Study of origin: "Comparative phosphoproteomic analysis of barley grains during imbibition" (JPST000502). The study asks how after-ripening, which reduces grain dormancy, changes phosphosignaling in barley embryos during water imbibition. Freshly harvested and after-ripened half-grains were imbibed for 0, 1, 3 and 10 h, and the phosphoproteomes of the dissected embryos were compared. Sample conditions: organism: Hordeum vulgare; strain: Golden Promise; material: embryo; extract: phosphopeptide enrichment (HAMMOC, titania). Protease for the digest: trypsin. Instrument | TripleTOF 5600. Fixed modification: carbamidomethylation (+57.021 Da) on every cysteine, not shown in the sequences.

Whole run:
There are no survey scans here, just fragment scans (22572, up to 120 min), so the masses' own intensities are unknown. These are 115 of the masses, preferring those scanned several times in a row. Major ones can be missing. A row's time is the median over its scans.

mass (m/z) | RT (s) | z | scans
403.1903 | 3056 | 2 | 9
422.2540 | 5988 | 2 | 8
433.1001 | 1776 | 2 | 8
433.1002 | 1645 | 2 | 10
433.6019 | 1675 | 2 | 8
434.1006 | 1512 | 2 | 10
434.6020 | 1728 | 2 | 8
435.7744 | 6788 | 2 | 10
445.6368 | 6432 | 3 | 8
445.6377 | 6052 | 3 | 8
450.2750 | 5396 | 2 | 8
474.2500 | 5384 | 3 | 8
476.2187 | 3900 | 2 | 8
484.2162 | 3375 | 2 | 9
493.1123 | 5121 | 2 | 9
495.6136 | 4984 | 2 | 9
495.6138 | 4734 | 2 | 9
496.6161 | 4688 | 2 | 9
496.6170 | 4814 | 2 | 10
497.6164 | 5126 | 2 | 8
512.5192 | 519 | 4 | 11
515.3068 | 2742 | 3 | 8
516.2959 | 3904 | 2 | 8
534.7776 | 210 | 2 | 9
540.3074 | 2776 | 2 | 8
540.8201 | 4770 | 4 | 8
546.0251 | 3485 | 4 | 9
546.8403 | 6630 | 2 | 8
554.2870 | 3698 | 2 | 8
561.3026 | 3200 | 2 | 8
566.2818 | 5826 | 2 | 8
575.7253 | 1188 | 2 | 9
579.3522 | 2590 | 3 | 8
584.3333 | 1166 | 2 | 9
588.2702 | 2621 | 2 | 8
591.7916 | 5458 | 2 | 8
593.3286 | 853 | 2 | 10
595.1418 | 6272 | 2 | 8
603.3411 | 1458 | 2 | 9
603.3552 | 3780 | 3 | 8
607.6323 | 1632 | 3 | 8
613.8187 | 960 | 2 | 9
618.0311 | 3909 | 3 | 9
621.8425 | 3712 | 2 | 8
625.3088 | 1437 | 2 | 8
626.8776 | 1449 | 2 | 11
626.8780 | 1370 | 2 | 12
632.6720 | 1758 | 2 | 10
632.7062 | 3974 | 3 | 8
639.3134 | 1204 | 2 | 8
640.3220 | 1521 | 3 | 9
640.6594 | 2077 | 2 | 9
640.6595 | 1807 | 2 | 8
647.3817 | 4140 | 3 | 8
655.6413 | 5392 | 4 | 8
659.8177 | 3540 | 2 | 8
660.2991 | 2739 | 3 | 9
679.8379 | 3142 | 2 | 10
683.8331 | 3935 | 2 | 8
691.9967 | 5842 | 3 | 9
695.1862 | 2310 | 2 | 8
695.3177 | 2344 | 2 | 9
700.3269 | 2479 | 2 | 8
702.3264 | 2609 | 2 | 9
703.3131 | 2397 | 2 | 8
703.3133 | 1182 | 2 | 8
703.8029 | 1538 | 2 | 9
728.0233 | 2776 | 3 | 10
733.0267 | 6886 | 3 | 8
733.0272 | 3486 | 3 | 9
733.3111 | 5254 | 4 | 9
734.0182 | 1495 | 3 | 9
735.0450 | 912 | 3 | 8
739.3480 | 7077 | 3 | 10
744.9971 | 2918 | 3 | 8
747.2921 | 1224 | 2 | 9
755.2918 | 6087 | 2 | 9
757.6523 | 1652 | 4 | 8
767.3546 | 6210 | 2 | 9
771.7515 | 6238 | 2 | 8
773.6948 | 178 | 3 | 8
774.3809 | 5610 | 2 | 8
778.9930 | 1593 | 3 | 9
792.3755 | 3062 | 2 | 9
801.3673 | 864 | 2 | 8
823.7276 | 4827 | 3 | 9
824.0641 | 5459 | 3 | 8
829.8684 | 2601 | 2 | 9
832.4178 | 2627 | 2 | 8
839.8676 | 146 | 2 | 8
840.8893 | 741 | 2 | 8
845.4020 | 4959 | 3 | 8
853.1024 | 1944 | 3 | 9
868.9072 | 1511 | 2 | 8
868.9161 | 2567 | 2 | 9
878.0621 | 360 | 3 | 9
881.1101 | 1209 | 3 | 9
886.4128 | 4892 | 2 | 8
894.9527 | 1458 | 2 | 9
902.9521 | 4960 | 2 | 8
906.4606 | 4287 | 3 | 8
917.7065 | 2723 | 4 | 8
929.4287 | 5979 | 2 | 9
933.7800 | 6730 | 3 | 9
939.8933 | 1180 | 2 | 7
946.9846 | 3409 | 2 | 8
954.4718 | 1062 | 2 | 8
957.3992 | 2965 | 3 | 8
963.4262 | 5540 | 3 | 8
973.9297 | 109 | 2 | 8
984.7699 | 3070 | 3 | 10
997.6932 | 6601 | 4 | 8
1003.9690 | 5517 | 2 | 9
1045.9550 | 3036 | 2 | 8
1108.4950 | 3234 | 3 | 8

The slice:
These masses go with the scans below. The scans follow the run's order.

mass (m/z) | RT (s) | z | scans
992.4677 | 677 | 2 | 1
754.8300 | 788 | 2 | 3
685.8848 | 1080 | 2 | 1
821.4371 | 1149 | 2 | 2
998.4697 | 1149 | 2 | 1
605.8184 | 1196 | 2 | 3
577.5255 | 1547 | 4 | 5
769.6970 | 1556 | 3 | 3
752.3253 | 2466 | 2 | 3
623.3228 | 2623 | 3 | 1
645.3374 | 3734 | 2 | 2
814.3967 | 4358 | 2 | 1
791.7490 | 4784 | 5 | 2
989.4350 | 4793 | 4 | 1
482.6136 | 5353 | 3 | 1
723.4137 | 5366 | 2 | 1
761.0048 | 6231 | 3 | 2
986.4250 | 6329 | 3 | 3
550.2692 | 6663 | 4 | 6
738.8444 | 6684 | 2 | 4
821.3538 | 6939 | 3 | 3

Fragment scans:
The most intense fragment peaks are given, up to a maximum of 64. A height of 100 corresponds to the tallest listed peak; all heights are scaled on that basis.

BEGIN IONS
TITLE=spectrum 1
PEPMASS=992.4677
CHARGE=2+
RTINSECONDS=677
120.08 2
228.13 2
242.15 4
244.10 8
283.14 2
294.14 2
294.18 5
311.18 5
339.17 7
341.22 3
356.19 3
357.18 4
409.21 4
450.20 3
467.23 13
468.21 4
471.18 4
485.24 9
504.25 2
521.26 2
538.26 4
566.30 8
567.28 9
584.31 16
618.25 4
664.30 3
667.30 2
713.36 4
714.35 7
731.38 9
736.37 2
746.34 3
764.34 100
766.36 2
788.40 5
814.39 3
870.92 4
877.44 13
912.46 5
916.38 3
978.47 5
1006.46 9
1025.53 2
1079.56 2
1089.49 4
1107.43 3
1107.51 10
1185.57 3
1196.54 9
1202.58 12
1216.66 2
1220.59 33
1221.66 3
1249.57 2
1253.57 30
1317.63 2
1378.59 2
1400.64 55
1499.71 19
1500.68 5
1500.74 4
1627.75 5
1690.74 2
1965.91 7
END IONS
Fragment assignments: 294.18 (y2+); 409.21 (y3+); 538.26 (y4+); 667.30 (y5+); 764.34 (y6+); 877.44 (y7+); 1006.46 (y8+); 1196.54 (y9+); 1253.57 (y10+); 1400.64 (y11+); 1499.71 (y12+); 1627.75 (y13+); 814.39 (y13++); 870.92 (y14++); 357.18 (b3+); 485.24 (b4+); 584.31 (b5+); 731.38 (b6+); 788.40 (b7+); 978.47 (b8+); 1107.51 (b9+); 1220.59 (b10+); 1317.63 (b11+); 1690.74 (b14+); 746.34 (y6-H2O+); 339.17 (b3-H2O+); 467.23 (b4-H2O+); 468.21 (b4-NH3+); 566.30 (b5-H2O+); 567.28 (b5-NH3+); 713.36 (b6-H2O+); 714.35 (b6-NH3+); 1089.49 (b9-H2O+); 1202.58 (b10-H2O+); 228.13 (internal NI); 242.15 (internal IQ); 356.19 (internal NIQ); 471.18 (internal PEED); 120.08 (imm. F)
Sequences that fit: {"ENIQVFGW(+3.99)EIPEEDFK": "90%"}

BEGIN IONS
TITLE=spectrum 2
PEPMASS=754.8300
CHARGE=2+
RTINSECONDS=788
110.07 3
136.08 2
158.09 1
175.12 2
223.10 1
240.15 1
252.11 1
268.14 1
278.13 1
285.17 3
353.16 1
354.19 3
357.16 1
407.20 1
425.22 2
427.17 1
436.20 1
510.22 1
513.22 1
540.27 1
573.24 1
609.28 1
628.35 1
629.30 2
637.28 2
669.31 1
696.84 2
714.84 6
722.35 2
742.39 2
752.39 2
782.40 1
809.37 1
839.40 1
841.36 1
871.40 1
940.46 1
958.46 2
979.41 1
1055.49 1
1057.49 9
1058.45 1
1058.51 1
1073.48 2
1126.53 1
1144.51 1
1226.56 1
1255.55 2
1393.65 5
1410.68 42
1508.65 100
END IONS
Fragment assignments: 175.12 (y1+); 425.22 (y3+); 629.30 (y5+); 742.39 (y6+); 1057.49 (y9+); 285.17 (b2+); 158.09 (y1-NH3+); 407.20 (y3-H2O+); 1126.53 (y10-H3PO4+); 268.14 (b2-NH3+); 354.19 (b3-H3PO4+); 839.40 (b8-H3PO4+); 1508.65 (precursor+); 136.08 (imm. Y)
Sequences that fit: {"RQS(+79.97)GEELGFSYR": "90%"}

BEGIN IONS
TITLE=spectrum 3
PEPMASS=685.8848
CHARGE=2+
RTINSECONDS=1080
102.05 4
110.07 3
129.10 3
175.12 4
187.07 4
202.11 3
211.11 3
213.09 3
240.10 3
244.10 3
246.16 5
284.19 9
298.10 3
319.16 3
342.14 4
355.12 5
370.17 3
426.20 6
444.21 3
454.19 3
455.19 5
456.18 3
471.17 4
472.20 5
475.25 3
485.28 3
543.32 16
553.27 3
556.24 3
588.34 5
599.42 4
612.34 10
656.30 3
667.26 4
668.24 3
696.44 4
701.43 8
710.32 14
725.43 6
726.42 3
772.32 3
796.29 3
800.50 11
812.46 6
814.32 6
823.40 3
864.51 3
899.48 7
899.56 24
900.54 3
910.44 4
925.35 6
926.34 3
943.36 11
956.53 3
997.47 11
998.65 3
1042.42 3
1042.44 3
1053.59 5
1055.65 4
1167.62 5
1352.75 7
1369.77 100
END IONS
Fragment assignments: 319.16 (y3+); 588.34 (y5+); 701.43 (y6+); 800.50 (y7+); 899.56 (y8+); 998.65 (y9+); 1055.65 (y10+); 187.07 (b2+); 472.20 (b5+); 1167.62 (b11+); 129.10 (y1-H2O+); 298.10 (b3-H2O+); 355.12 (b4-H2O+); 454.19 (b5-H2O+); 553.27 (b6-H2O+); 102.05 (a1+); 444.21 (a5+)
Sequences that fit: {"EGEGVVVLLRN(+0.98)GK": "65%"}

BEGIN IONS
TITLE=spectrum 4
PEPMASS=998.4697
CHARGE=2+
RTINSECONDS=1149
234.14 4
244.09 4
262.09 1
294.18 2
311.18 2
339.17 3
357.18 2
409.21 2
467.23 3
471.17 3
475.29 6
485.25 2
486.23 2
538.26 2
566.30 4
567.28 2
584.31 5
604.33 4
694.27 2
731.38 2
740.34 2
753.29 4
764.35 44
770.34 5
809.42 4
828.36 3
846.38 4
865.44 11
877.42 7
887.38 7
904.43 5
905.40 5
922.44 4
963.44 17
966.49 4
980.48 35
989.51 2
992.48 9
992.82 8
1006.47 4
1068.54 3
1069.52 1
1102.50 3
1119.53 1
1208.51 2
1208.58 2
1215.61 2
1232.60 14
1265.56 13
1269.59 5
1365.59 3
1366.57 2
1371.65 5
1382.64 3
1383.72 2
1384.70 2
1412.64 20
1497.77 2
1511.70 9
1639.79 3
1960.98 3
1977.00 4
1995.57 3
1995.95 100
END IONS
Relative to scan 1, the neutral mass is about 12.00 Da heavier. Recurring here: that scan's b5+, b6+, y2+, y3+, y4+, y6+, y7+ and y8+. Shifted by that mass: scan 1's b9+ to 1119.53, b10+ to 1232.60, y10+ to 1265.56, y11+ to 1412.64, y12+ to 1511.70.
Fragment assignments: 294.18 (y2+); 409.21 (y3+); 538.26 (y4+); 764.35 (y6+); 877.42 (y7+); 1006.47 (y8+); 1265.56 (y10+); 1412.64 (y11+); 1511.70 (y12+); 1639.79 (y13+); 244.09 (b2+); 357.18 (b3+); 485.25 (b4+); 584.31 (b5+); 731.38 (b6+); 1119.53 (b9+); 1232.60 (b10+); 339.17 (b3-H2O+); 467.23 (b4-H2O+); 566.30 (b5-H2O+); 567.28 (b5-NH3+); 1102.50 (b9-NH3+); 1995.95 (precursor+); 471.17 (internal PEED)
Sequences that fit: {"ENIQVFGW(+15.99)EIPEEDFK": "75%"}

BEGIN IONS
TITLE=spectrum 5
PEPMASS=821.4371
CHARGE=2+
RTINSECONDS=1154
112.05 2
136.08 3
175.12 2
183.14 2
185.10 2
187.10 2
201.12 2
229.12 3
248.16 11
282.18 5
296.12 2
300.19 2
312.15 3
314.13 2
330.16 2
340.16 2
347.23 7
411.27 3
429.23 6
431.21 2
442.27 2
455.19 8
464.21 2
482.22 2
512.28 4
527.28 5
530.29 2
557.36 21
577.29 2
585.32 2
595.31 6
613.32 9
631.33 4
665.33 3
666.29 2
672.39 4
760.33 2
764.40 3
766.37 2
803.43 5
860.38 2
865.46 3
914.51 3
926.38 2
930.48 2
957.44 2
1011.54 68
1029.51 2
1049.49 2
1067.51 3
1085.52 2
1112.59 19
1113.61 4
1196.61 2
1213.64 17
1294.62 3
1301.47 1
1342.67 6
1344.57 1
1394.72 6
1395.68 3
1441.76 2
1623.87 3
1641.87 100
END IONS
Fragment assignments: 248.16 (y2+); 347.23 (y3+); 557.36 (y5+); 672.39 (y6+); 914.51 (y8+); 1011.54 (y9+); 1112.59 (y10+); 1213.64 (y11+); 1342.67 (y12+); 1441.76 (y13+); 201.12 (b2+); 300.19 (b3+); 429.23 (b4+); 631.33 (b6+); 1085.52 (b10+); 1394.72 (b13+); 1196.61 (y11-NH3+); 282.18 (b3-H2O+); 512.28 (b5-H2O+); 613.32 (b6-H2O+); 1067.51 (b10-H2O+); 1641.87 (precursor+); 312.15 (internal VET-H2O); 330.16 (internal VET); 431.21 (internal VETT); 455.19 (internal PNQD); 665.33 (internal PNQDPL)
Sequences that fit: {"LSVETTPNQDPLVTK": "99%"}

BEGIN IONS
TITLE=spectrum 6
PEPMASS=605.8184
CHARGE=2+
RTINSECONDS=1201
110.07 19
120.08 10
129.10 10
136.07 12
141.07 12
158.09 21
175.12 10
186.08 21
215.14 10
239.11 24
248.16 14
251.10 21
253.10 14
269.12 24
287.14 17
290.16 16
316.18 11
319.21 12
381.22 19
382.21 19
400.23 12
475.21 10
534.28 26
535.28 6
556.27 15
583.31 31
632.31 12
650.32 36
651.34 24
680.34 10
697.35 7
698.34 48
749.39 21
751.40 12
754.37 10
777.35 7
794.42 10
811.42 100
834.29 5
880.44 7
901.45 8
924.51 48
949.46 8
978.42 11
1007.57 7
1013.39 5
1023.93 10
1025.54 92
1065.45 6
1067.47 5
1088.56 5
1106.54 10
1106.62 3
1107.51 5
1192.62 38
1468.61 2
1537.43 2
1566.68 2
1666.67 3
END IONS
Fragment assignments: 248.16 (y2+); 583.31 (y5+); 698.34 (y6+); 811.42 (y7+); 924.51 (y8+); 1025.54 (y9+); 186.08 (b2+); 400.23 (b4+); 269.12 (b3-H2O+); 382.21 (b4-H2O+); 158.09 (a2+); 215.14 (internal TL); 136.07 (imm. Y)
Sequences that fit: {"NATLLDYTATK": "99%"}

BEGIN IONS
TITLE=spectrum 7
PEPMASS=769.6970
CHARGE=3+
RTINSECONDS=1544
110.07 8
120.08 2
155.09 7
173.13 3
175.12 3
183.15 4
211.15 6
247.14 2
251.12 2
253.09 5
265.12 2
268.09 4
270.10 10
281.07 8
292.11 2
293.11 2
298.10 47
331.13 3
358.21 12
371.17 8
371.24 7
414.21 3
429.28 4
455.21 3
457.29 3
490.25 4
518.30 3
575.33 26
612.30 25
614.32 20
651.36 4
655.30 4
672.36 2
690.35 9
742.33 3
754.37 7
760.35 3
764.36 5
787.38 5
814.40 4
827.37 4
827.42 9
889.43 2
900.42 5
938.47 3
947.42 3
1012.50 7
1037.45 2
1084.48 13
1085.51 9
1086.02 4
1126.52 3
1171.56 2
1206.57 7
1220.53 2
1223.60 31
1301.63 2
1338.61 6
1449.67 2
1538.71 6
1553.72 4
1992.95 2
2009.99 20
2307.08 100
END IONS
Fragment assignments: 175.12 (y1+); 371.24 (y3+); 518.30 (y4+); 575.33 (y5+); 690.35 (y6+); 827.42 (y7+); 414.21 (y7++); 1012.50 (y9+); 1126.52 (y10+); 1223.60 (y11+); 612.30 (y11++); 1338.61 (y12+); 1553.72 (y14+); 900.42 (y16++); 2009.99 (y18+); 1085.51 (y19++); 298.10 (b2+); 655.30 (b5+); 754.37 (b6+); 1084.48 (b9+); 1206.57 (y11-NH3+); 1449.67 (y13-NH3+); 1992.95 (y18-NH3+); 270.10 (a2+); 2307.08 (precursor+); 211.15 (internal PL); 247.14 (internal FV); 331.13 (internal SQD); 358.21 (internal PLF); 110.07 (imm. H)
Sequences that fit: {"HCPLFVSQDPNGQHDGFPVR": "99%"}

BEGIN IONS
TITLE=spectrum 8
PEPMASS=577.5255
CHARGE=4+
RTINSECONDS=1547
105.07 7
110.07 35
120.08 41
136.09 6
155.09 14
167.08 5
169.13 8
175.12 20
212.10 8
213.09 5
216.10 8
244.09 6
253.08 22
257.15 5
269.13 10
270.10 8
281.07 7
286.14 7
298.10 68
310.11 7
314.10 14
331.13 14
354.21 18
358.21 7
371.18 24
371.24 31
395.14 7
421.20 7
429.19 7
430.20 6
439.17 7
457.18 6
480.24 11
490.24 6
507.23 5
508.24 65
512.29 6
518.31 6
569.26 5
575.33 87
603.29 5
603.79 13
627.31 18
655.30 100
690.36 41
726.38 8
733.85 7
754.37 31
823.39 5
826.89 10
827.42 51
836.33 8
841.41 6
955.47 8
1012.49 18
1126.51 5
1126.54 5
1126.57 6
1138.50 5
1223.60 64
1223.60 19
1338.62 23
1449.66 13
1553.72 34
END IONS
The same neutral mass as scan 7, at another charge and at about the same time. Shared peaks include scan 7's y5+, y6+, y7+, y9+, y10+, y11+, y12+ and y14+.
Fragment assignments: 175.12 (y1+); 371.24 (y3+); 518.31 (y4+); 575.33 (y5+); 690.36 (y6+); 827.42 (y7+); 955.47 (y8+); 1012.49 (y9+); 1126.54 (y10+); 1223.60 (y11+); 1338.62 (y12+); 733.85 (y13++); 1553.72 (y14+); 826.89 (y15++); 298.10 (b2+); 395.14 (b3+); 508.24 (b4+); 655.30 (b5+); 754.37 (b6+); 841.41 (b7+); 421.20 (b7++); 354.21 (y3-NH3+); 603.29 (y11-H2O++); 603.79 (y11-NH3++); 1449.66 (y13-NH3+); 823.39 (b7-H2O+); 270.10 (a2+); 480.24 (a4+); 627.31 (a5+); 726.38 (a6+); 212.10 (internal PN); 216.10 (internal SQ); 244.09 (internal QD); 310.11 (internal HDG); 331.13 (internal SQD); 358.21 (internal PLF); 371.18 (internal CPL); 430.20 (internal VSQD); 110.07 (imm. H); 120.08 (imm. F)
Sequences that fit: {"HCPLFVSQDPNGQHDGFPVR": "99%"}

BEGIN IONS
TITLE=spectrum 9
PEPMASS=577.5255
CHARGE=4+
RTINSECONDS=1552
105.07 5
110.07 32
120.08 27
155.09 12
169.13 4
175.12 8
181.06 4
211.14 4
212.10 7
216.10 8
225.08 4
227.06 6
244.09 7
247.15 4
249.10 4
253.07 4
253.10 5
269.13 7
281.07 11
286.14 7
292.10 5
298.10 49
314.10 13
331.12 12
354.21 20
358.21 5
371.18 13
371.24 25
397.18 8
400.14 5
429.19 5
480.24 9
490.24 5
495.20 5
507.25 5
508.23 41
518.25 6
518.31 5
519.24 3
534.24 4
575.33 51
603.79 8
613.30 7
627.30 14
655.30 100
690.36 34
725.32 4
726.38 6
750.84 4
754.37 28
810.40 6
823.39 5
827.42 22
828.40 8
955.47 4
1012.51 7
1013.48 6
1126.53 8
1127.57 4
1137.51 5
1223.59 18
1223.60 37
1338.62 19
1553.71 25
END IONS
Same precursor as scan 8 and at about the same time. Recurring here: that scan's y5+, y6+, y7+, y8+, y10+, y11+, y12+ and y14+.
Fragment assignments: 175.12 (y1+); 371.24 (y3+); 518.31 (y4+); 575.33 (y5+); 690.36 (y6+); 827.42 (y7+); 955.47 (y8+); 1126.53 (y10+); 1223.59 (y11+); 1338.62 (y12+); 1553.71 (y14+); 298.10 (b2+); 508.23 (b4+); 655.30 (b5+); 754.37 (b6+); 354.21 (y3-NH3+); 603.79 (y11-NH3++); 725.32 (y13-NH3++); 823.39 (b7-H2O+); 534.24 (b9-NH3++); 480.24 (a4+); 627.30 (a5+); 726.38 (a6+); 211.14 (internal PL); 212.10 (internal PN); 216.10 (internal SQ); 244.09 (internal QD); 269.13 (internal PNG); 331.12 (internal SQD); 358.21 (internal PLF); 110.07 (imm. H); 120.08 (imm. F)
Sequences that fit: {"HCPLFVSQDPNGQHDGFPVR": "99%"}

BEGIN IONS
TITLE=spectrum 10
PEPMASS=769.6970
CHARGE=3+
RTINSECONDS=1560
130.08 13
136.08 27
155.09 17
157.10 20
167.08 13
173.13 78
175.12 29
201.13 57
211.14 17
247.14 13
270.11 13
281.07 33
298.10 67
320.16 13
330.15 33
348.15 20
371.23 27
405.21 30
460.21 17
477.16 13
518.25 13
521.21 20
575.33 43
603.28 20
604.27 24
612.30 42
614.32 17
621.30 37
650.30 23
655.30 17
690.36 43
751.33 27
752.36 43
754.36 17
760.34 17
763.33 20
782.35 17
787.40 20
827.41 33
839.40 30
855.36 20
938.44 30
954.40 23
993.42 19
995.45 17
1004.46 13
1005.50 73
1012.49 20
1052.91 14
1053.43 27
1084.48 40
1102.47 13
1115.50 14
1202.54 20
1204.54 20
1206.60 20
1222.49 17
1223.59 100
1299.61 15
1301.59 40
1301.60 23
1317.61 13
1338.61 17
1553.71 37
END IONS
Same precursor as scan 7 and at about the same time. Recurring here: scan 7's y5+, y6+, y7+, y9+, y11+, y11++, y12+ and y14+.
Fragment assignments: 175.12 (y1+); 575.33 (y5+); 690.36 (y6+); 827.41 (y7+); 1012.49 (y9+); 1223.59 (y11+); 612.30 (y11++); 1338.61 (y12+); 1553.71 (y14+); 1005.50 (y18++); 298.10 (b2+); 655.30 (b5+); 754.36 (b6+); 1084.48 (b9+); 405.21 (y7-H2O++); 938.44 (y8-NH3+); 995.45 (y9-NH3+)
Sequences that fit: {"HCPLFVSQDPNGQHDGFPVR": "99%"}

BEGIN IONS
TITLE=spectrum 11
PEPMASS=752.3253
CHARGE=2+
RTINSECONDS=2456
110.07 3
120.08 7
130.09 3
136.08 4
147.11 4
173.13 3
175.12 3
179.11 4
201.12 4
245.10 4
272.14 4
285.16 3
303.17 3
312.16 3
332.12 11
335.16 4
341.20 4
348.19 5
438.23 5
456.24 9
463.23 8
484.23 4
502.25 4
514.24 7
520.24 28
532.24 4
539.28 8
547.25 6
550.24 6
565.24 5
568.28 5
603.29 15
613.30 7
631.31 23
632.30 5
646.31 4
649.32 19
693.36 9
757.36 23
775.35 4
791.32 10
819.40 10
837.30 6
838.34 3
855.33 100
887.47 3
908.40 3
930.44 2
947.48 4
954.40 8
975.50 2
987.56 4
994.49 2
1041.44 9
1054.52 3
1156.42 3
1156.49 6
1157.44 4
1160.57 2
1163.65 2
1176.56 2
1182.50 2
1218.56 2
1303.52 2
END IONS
Fragment assignments: 147.11 (y1+); 520.24 (y4+); 855.33 (y7+); 954.40 (y8+); 1041.44 (y9+); 1303.52 (y11+); 201.12 (b2+); 348.19 (b3+); 463.23 (b4+); 550.24 (b5+); 649.32 (b6+); 456.24 (y4-CH4SO+); 603.29 (y5-H3PO4+); 757.36 (y7-H3PO4+); 532.24 (b5-H2O+); 631.31 (b6-H2O+); 120.08 (imm. F)
Sequences that fit: {"SLFDSVPGT(+79.97)PM(+15.99)EK": "99%"}

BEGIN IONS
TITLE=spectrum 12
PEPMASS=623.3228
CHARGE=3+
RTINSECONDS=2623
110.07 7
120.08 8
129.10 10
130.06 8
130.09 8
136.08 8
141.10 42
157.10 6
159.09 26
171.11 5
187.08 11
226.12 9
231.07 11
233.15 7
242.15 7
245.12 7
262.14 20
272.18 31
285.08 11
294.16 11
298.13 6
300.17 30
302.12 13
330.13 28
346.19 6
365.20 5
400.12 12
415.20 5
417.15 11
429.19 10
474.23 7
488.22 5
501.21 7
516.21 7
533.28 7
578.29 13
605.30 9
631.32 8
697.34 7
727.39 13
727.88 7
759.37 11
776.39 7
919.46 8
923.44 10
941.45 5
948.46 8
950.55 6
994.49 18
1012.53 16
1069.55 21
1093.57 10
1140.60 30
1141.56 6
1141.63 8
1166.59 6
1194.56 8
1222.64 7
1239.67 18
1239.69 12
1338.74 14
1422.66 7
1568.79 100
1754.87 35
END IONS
Fragment assignments: 262.14 (y2+); 1012.53 (y9+); 1069.55 (y10+); 1140.60 (y11+); 1239.67 (y12+); 1338.74 (y13+); 727.39 (y14++); 1568.79 (y15+); 1754.87 (y16+); 300.17 (b2+); 415.20 (b3+); 129.10 (y1-H2O+); 130.09 (y1-NH3+); 1222.64 (y12-NH3+); 776.39 (y15-NH3++); 272.18 (a2+); 171.11 (internal VA); 330.13 (internal DDV); 159.09 (imm. W)
Sequences that fit: {"LWDDVVAGPRPETGLDK": "99%"}

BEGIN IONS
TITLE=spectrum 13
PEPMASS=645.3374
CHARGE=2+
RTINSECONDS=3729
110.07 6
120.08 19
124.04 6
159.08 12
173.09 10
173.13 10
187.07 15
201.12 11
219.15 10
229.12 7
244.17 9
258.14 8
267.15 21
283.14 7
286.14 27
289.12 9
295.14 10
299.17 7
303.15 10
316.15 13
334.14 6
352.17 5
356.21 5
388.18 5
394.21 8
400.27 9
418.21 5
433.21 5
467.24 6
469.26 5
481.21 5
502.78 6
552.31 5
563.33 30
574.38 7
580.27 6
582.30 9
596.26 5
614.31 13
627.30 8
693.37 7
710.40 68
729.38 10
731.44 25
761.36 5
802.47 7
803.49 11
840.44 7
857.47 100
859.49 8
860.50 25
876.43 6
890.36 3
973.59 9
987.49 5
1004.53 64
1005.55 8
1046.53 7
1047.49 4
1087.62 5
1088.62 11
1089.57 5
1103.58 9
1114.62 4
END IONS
Fragment assignments: 244.17 (y2+); 400.27 (y3+); 563.33 (y4+); 710.40 (y5+); 857.47 (y6+); 1004.53 (y7+); 502.78 (y7++); 1103.58 (y8+); 552.31 (y8++); 187.07 (b2+); 286.14 (b3+); 433.21 (b4+); 580.27 (b5+); 1046.53 (b8+); 693.37 (y5-NH3+); 840.44 (y6-NH3+); 987.49 (y7-NH3+); 159.08 (a2+); 258.14 (a3+); 201.12 (internal EV-CO); 229.12 (internal EV); 267.15 (internal FF-CO); 295.14 (internal FF); 467.24 (internal FYR); 120.08 (imm. F)
Sequences that fit: {"GEVFFFYRPK": "99%"}

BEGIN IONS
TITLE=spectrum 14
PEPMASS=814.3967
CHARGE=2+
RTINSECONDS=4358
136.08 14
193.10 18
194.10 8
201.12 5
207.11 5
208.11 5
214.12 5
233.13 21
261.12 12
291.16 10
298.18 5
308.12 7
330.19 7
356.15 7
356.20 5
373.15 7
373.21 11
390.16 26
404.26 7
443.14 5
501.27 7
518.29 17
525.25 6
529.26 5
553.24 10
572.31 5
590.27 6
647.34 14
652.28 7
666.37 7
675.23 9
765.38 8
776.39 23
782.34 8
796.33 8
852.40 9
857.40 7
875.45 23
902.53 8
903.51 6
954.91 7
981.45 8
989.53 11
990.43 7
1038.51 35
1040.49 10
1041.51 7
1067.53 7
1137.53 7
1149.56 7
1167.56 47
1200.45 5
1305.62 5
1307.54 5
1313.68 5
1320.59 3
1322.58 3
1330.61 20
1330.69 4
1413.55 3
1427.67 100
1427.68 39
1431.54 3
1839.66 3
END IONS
Fragment assignments: 291.16 (y3+); 518.29 (y5+); 647.34 (y6+); 776.39 (y7+); 875.45 (y8+); 1038.51 (y9+); 1167.56 (y10+); 1330.61 (y11+); 1427.67 (y12+); 201.12 (b2+); 298.18 (b3+); 590.27 (b5+); 852.40 (b7+); 981.45 (b8+); 501.27 (y5-NH3+); 1149.56 (y10-H2O+); 1320.59 (b11-NH3+); 261.12 (internal PY); 390.16 (internal PYE); 136.08 (imm. Y)
Sequences that fit: {"SLPYEYVEENLGSK": "99%"}

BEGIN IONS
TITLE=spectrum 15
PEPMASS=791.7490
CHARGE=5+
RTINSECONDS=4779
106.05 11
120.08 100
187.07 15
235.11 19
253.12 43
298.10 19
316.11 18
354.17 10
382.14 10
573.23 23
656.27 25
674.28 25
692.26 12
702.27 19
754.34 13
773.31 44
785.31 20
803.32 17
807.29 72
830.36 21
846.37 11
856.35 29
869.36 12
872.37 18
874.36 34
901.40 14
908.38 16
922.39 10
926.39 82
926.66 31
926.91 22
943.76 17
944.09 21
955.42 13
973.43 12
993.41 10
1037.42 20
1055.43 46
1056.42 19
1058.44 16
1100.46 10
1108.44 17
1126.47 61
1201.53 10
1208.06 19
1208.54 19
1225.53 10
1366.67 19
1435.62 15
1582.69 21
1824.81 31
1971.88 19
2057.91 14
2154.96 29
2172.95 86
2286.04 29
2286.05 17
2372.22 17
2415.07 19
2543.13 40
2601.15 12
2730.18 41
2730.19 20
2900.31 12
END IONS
Fragment assignments: 106.05 (y1+); 253.12 (y2+); 354.17 (y3+); 754.34 (y6+); 869.36 (y7+); 926.39 (y8+); 1055.43 (y9+); 1126.47 (y10+); 1225.53 (y11+); 692.26 (b5+); 807.29 (b6+); 1100.46 (b8+); 1435.62 (b11+); 1582.69 (b12+); 1824.81 (b14+); 1971.88 (b15+); 2172.95 (b17+); 2286.04 (b18+); 2415.07 (b19+); 1208.06 (b19++); 2601.15 (b21+); 2730.18 (b22+); 943.76 (b23+++); 2900.31 (b24+); 908.38 (y8-H2O+); 1037.42 (y9-H2O+); 1108.44 (y10-H2O+); 2154.96 (b17-H2O+); 235.11 (a2+); 187.07 (internal EG); 298.10 (internal EEG-H2O); 316.11 (internal EEG); 382.14 (internal HED); 120.08 (imm. F)
Sequences that fit: {"DFYHEDHRPTHFLEFSNIEEGEVAEGDREDTFS": "99%"}

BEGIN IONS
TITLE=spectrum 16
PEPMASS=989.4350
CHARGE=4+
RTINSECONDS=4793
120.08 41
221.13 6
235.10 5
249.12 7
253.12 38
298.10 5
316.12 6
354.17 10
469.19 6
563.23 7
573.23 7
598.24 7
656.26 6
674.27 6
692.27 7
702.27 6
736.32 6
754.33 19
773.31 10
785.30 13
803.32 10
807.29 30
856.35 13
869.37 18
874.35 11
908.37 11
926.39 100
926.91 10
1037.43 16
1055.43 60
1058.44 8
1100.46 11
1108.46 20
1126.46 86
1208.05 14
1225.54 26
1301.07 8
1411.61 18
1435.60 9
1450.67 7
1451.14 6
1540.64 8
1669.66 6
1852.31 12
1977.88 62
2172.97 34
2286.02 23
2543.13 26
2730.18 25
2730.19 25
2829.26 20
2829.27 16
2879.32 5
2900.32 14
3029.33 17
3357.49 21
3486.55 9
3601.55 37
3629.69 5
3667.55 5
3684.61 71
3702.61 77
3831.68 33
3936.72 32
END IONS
Same neutral mass as scan 15, at another charge and at about the same time. The peaks in common include scan 15's y2+, y3+, y6+, y7+, y8+, y9+, y10+ and y11+.
Fragment assignments: 253.12 (y2+); 354.17 (y3+); 469.19 (y4+); 598.24 (y5+); 754.33 (y6+); 869.37 (y7+); 926.39 (y8+); 1055.43 (y9+); 1126.46 (y10+); 1225.54 (y11+); 1411.61 (y13+); 1540.64 (y14+); 1669.66 (y15+); 563.23 (b4+); 692.27 (b5+); 807.29 (b6+); 1100.46 (b8+); 1435.60 (b11+); 2172.97 (b17+); 2286.02 (b18+); 1208.05 (b19++); 1301.07 (b21++); 2730.19 (b22+); 2829.26 (b23+); 2900.32 (b24+); 1450.67 (b24++); 3029.33 (b25+); 3357.49 (b28+); 3486.55 (b29+); 3601.55 (b30+); 3702.61 (b31+); 736.32 (y6-H2O+); 908.37 (y8-H2O+); 1037.43 (y9-H2O+); 1108.46 (y10-H2O+); 3684.61 (b31-H2O+); 3831.68 (b32-H2O+); 235.10 (a2+); 221.13 (internal TF-CO); 249.12 (internal TF); 316.12 (internal EEG); 120.08 (imm. F)
Sequences that fit: {"DFYHEDHRPTHFLEFSNIEEGEVAEGDREDTFS": "99%"}

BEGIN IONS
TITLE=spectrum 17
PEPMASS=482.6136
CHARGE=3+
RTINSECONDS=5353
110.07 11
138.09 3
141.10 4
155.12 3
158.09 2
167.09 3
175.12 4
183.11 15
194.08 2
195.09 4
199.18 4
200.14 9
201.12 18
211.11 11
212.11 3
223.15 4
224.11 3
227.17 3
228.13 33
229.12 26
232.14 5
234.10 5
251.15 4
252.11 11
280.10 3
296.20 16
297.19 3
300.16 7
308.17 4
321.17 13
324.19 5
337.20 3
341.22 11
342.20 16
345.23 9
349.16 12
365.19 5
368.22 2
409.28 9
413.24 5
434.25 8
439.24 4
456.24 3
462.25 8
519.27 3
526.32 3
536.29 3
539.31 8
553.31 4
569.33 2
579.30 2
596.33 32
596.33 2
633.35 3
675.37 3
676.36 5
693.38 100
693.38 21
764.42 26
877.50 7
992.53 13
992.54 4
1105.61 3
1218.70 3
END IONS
Fragment assignments: 175.12 (y1+); 232.14 (y2+); 345.23 (y3+); 539.31 (y5+); 596.33 (y6+); 693.38 (y7+); 764.42 (y8+); 877.50 (y9+); 992.53 (y10+); 1105.61 (y11+); 553.31 (y11++); 1218.70 (y12+); 228.13 (b2+); 341.22 (b3+); 569.33 (b5+); 158.09 (y1-NH3+); 579.30 (y6-NH3+); 676.36 (y7-NH3+); 211.11 (b2-NH3+); 324.19 (b3-NH3+); 200.14 (a2+); 167.09 (internal GH-CO); 195.09 (internal GH); 199.18 (internal LL-CO); 201.12 (internal LD-CO); 223.15 (internal HL-CO); 227.17 (internal LL); 229.12 (internal LD); 251.15 (internal HL); 252.11 (internal GGH); 300.16 (internal DLA); 308.17 (internal GHL); 342.20 (internal LLD); 349.16 (internal PGGH); 365.19 (internal GGHL); 413.24 (internal LDLA); 462.25 (internal PGGHL); 519.27 (internal PGGHLG); 110.07 (imm. H)
Sequences that fit: {"LNLLDLAPGGHLGR": "99%"}

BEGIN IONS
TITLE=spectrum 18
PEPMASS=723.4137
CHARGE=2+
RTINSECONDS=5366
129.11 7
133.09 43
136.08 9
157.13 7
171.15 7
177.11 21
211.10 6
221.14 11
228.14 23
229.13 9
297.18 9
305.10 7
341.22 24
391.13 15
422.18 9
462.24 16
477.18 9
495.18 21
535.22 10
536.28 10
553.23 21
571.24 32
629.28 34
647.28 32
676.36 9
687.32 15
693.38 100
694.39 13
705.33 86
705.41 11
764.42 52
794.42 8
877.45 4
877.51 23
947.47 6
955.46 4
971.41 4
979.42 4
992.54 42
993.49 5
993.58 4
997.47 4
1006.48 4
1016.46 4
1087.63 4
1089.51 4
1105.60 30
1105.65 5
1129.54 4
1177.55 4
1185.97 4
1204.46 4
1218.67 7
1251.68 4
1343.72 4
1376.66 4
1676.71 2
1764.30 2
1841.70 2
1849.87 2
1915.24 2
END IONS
The same neutral mass as scan 17, in a different charge state and at about the same time. Shared peaks include that scan's b2+, b3+, y7+, y8+, y9+, y10+ and y11+.
Fragment assignments: 693.38 (y7+); 764.42 (y8+); 877.51 (y9+); 992.54 (y10+); 1105.60 (y11+); 228.14 (b2+); 341.22 (b3+); 676.36 (y7-NH3+); 462.24 (internal PGGHL)
Sequences that fit: {"LNLLDLAPGGHLGR": "90%"}

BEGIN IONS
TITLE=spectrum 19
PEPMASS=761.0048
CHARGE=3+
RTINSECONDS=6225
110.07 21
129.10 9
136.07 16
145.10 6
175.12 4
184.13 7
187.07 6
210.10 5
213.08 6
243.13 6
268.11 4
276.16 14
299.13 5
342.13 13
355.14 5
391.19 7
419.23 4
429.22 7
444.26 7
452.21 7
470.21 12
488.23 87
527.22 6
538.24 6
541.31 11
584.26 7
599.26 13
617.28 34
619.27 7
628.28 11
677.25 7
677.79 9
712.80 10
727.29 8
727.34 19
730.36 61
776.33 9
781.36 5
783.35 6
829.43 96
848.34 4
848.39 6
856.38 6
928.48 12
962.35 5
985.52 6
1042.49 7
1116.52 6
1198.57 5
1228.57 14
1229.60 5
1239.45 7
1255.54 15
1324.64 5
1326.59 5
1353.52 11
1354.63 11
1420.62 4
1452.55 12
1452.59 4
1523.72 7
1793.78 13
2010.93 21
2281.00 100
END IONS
Fragment assignments: 276.16 (y2+); 391.19 (y3+); 488.23 (y4+); 617.28 (y5+); 730.36 (y6+); 829.43 (y7+); 928.48 (y8+); 985.52 (y9+); 1239.45 (b12+); 1353.52 (b14+); 677.25 (b14++); 1452.59 (b15+); 776.33 (b16++); 1793.78 (b18+); 129.10 (y1-H2O+); 599.26 (y5-H2O+); 2010.93 (y20-H3PO4+); 1255.54 (b14-H3PO4+); 628.28 (b14-H3PO4++); 727.34 (b16-H3PO4++); 848.39 (b18-H3PO4++); 145.10 (a2+); 2281.00 (precursor+)
Sequences that fit: {"ATGS(+79.97)GNERAEGEGGVVIEPDEK": "65%", "AT(+79.97)GSGNERAEGEGGVVIEPDEK": "25%"}

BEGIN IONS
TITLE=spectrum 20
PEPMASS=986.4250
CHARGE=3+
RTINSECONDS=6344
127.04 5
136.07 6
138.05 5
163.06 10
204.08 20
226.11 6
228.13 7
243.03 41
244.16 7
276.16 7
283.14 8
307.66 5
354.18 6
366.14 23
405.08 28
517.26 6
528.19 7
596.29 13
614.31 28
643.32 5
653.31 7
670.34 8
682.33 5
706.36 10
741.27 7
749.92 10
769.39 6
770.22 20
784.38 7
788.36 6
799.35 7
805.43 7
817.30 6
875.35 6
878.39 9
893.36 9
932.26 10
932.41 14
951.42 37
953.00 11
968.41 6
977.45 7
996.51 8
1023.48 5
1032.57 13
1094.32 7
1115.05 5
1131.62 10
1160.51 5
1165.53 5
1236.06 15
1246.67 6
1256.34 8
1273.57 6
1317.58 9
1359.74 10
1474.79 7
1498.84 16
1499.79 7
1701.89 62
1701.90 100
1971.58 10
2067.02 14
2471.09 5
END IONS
Fragment assignments: none
Sequences that fit: not identified

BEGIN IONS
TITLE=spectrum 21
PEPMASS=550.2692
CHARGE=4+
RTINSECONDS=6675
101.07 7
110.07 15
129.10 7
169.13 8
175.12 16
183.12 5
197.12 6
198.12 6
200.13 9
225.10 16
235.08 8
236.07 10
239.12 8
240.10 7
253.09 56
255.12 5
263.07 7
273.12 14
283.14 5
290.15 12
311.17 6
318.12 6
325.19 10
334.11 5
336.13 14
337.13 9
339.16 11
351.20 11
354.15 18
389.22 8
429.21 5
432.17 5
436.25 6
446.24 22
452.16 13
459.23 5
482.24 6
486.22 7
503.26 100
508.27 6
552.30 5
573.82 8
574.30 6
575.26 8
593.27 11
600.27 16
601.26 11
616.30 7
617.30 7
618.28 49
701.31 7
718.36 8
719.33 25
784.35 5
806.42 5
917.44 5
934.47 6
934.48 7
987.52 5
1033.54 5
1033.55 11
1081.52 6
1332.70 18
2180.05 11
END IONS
Fragment assignments: 175.12 (y1+); 290.15 (y2+); 389.22 (y3+); 446.24 (y4+); 503.26 (y5+); 617.30 (y6+); 718.36 (y7+); 253.09 (b2+); 354.15 (b3+); 482.24 (b4+); 806.42 (b7+); 934.48 (b8+); 1033.55 (b9+); 573.82 (b10++); 1332.70 (b12+); 273.12 (y2-NH3+); 429.21 (y4-NH3+); 486.22 (y5-NH3+); 600.27 (y6-NH3+); 701.31 (y7-NH3+); 235.08 (b2-H2O+); 336.13 (b3-H2O+); 917.44 (b8-NH3+); 459.23 (b8-NH3++); 508.27 (b9-H2O++); 225.10 (a2+); 239.12 (internal HT); 334.11 (internal ADM(+15.99)); 110.07 (imm. H)
Sequences that fit: {"DHTKPVQQVLADM(+15.99)TNGGVDR selected as M+1": "90%"}

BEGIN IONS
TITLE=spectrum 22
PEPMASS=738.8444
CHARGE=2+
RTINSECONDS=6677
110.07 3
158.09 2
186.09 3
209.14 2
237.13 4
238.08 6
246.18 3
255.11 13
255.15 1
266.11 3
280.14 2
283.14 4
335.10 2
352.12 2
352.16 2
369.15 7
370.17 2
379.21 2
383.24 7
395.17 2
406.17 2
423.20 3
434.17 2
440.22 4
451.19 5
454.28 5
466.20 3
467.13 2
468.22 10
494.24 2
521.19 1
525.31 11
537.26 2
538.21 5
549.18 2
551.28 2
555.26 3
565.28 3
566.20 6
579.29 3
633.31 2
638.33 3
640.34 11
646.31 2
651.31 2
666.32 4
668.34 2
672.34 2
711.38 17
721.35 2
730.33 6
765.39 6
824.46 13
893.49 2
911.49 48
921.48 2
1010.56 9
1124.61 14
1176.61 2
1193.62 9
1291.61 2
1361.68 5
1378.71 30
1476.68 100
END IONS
Fragment assignments: 246.18 (y2+); 383.24 (y3+); 454.28 (y4+); 525.31 (y5+); 640.34 (y6+); 711.38 (y7+); 824.46 (y8+); 911.49 (y9+); 1010.56 (y10+); 1124.61 (y11+); 1291.61 (y12+); 646.31 (y12++); 186.09 (b2+); 467.13 (b4+); 566.20 (b5+); 893.49 (y9-H2O+); 1193.62 (y12-H3PO4+); 255.11 (b3-H3PO4+); 369.15 (b4-H3PO4+); 468.22 (b5-H3PO4+); 549.18 (b5-NH3+); 555.26 (b6-H3PO4+); 668.34 (b7-H3PO4+); 158.09 (a2+); 730.33 (precursor-NH3++); 1476.68 (precursor+); 209.14 (internal HV-CO); 237.13 (internal HV); 280.14 (internal AAH); 379.21 (internal AAHV); 395.17 (internal DAAH); 110.07 (imm. H)
Sequences that fit: {"NAS(+79.97)NVSLADAAHVK": "99%"}

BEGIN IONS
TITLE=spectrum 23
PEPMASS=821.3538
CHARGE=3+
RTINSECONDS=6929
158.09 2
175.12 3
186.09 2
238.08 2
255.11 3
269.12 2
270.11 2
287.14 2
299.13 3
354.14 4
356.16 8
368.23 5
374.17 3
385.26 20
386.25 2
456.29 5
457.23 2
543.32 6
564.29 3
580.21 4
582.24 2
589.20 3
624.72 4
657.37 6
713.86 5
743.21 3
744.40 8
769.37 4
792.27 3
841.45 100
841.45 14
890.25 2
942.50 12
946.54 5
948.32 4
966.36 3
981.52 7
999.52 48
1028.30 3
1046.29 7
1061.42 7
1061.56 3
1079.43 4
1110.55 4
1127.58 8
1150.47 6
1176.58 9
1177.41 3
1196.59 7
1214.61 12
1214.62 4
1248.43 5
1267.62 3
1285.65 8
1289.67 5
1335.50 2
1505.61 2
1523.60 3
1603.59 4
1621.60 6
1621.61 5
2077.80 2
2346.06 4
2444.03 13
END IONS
Fragment assignments: 175.12 (y1+); 385.26 (y3+); 456.29 (y4+); 543.32 (y5+); 657.37 (y6+); 744.40 (y7+); 841.45 (y8+); 942.50 (y9+); 999.52 (y10+); 1127.58 (y11+); 564.29 (y11++); 1214.62 (y12+); 1285.65 (y13+); 186.09 (b2+); 374.17 (b4+); 743.21 (b7+); 890.25 (b8+); 1177.41 (b11+); 1248.43 (b12+); 1335.50 (b13+); 1621.60 (b16+); 2077.80 (b21+); 368.23 (y3-NH3+); 981.52 (y10-H2O+); 1110.55 (y11-NH3+); 1196.59 (y12-H2O+); 1267.62 (y13-H2O+); 255.11 (b3-H2O+); 356.16 (b4-H2O+); 792.27 (b8-H3PO4+); 966.36 (b10-H3PO4+); 1079.43 (b11-H3PO4+); 1150.47 (b12-H3PO4+); 1523.60 (b16-H3PO4+); 1603.59 (b16-H2O+); 158.09 (a2+); 269.12 (internal ASQ-H2O); 287.14 (internal ASQ)
Sequences that fit: {"NASTSS(+79.97)DM(+15.99)SSLASQGTPSNSAPLR": "40%", "NASTS(+79.97)SDM(+15.99)SSLASQGTPSNSAPLR": "35%", "NAS(+79.97)TSSDM(+15.99)SSLASQGTPSNSAPLR": "15%", "NAST(+79.97)SSDM(+15.99)SSLASQGTPSNSAPLR": "5%"}

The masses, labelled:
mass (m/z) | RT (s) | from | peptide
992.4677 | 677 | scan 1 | ENIQVFGW(+3.99)EIPEEDFK
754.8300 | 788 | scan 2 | RQS(+79.97)GEELGFSYR
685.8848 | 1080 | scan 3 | EGEGVVVLLRN(+0.98)GK (uncertain)
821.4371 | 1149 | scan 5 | LSVETTPNQDPLVTK
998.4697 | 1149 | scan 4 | ENIQVFGW(+15.99)EIPEEDFK (uncertain)
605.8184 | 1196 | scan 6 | NATLLDYTATK
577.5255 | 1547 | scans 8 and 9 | HCPLFVSQDPNGQHDGFPVR
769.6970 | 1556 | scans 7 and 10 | HCPLFVSQDPNGQHDGFPVR
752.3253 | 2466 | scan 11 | SLFDSVPGT(+79.97)PM(+15.99)EK
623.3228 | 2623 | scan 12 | LWDDVVAGPRPETGLDK
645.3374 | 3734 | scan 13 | GEVFFFYRPK
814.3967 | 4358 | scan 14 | SLPYEYVEENLGSK
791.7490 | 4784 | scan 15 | DFYHEDHRPTHFLEFSNIEEGEVAEGDREDTFS
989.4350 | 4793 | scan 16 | DFYHEDHRPTHFLEFSNIEEGEVAEGDREDTFS
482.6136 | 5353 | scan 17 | LNLLDLAPGGHLGR
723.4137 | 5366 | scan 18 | LNLLDLAPGGHLGR
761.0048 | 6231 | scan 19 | ATGS(+79.97)GNERAEGEGGVVIEPDEK (site uncertain)
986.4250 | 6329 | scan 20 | unknown
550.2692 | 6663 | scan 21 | DHTKPVQQVLADM(+15.99)TNGGVDR selected as M+1
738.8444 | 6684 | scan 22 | NAS(+79.97)NVSLADAAHVK
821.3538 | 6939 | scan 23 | NASTSS(+79.97)DM(+15.99)SSLASQGTPSNSAPLR (site uncertain)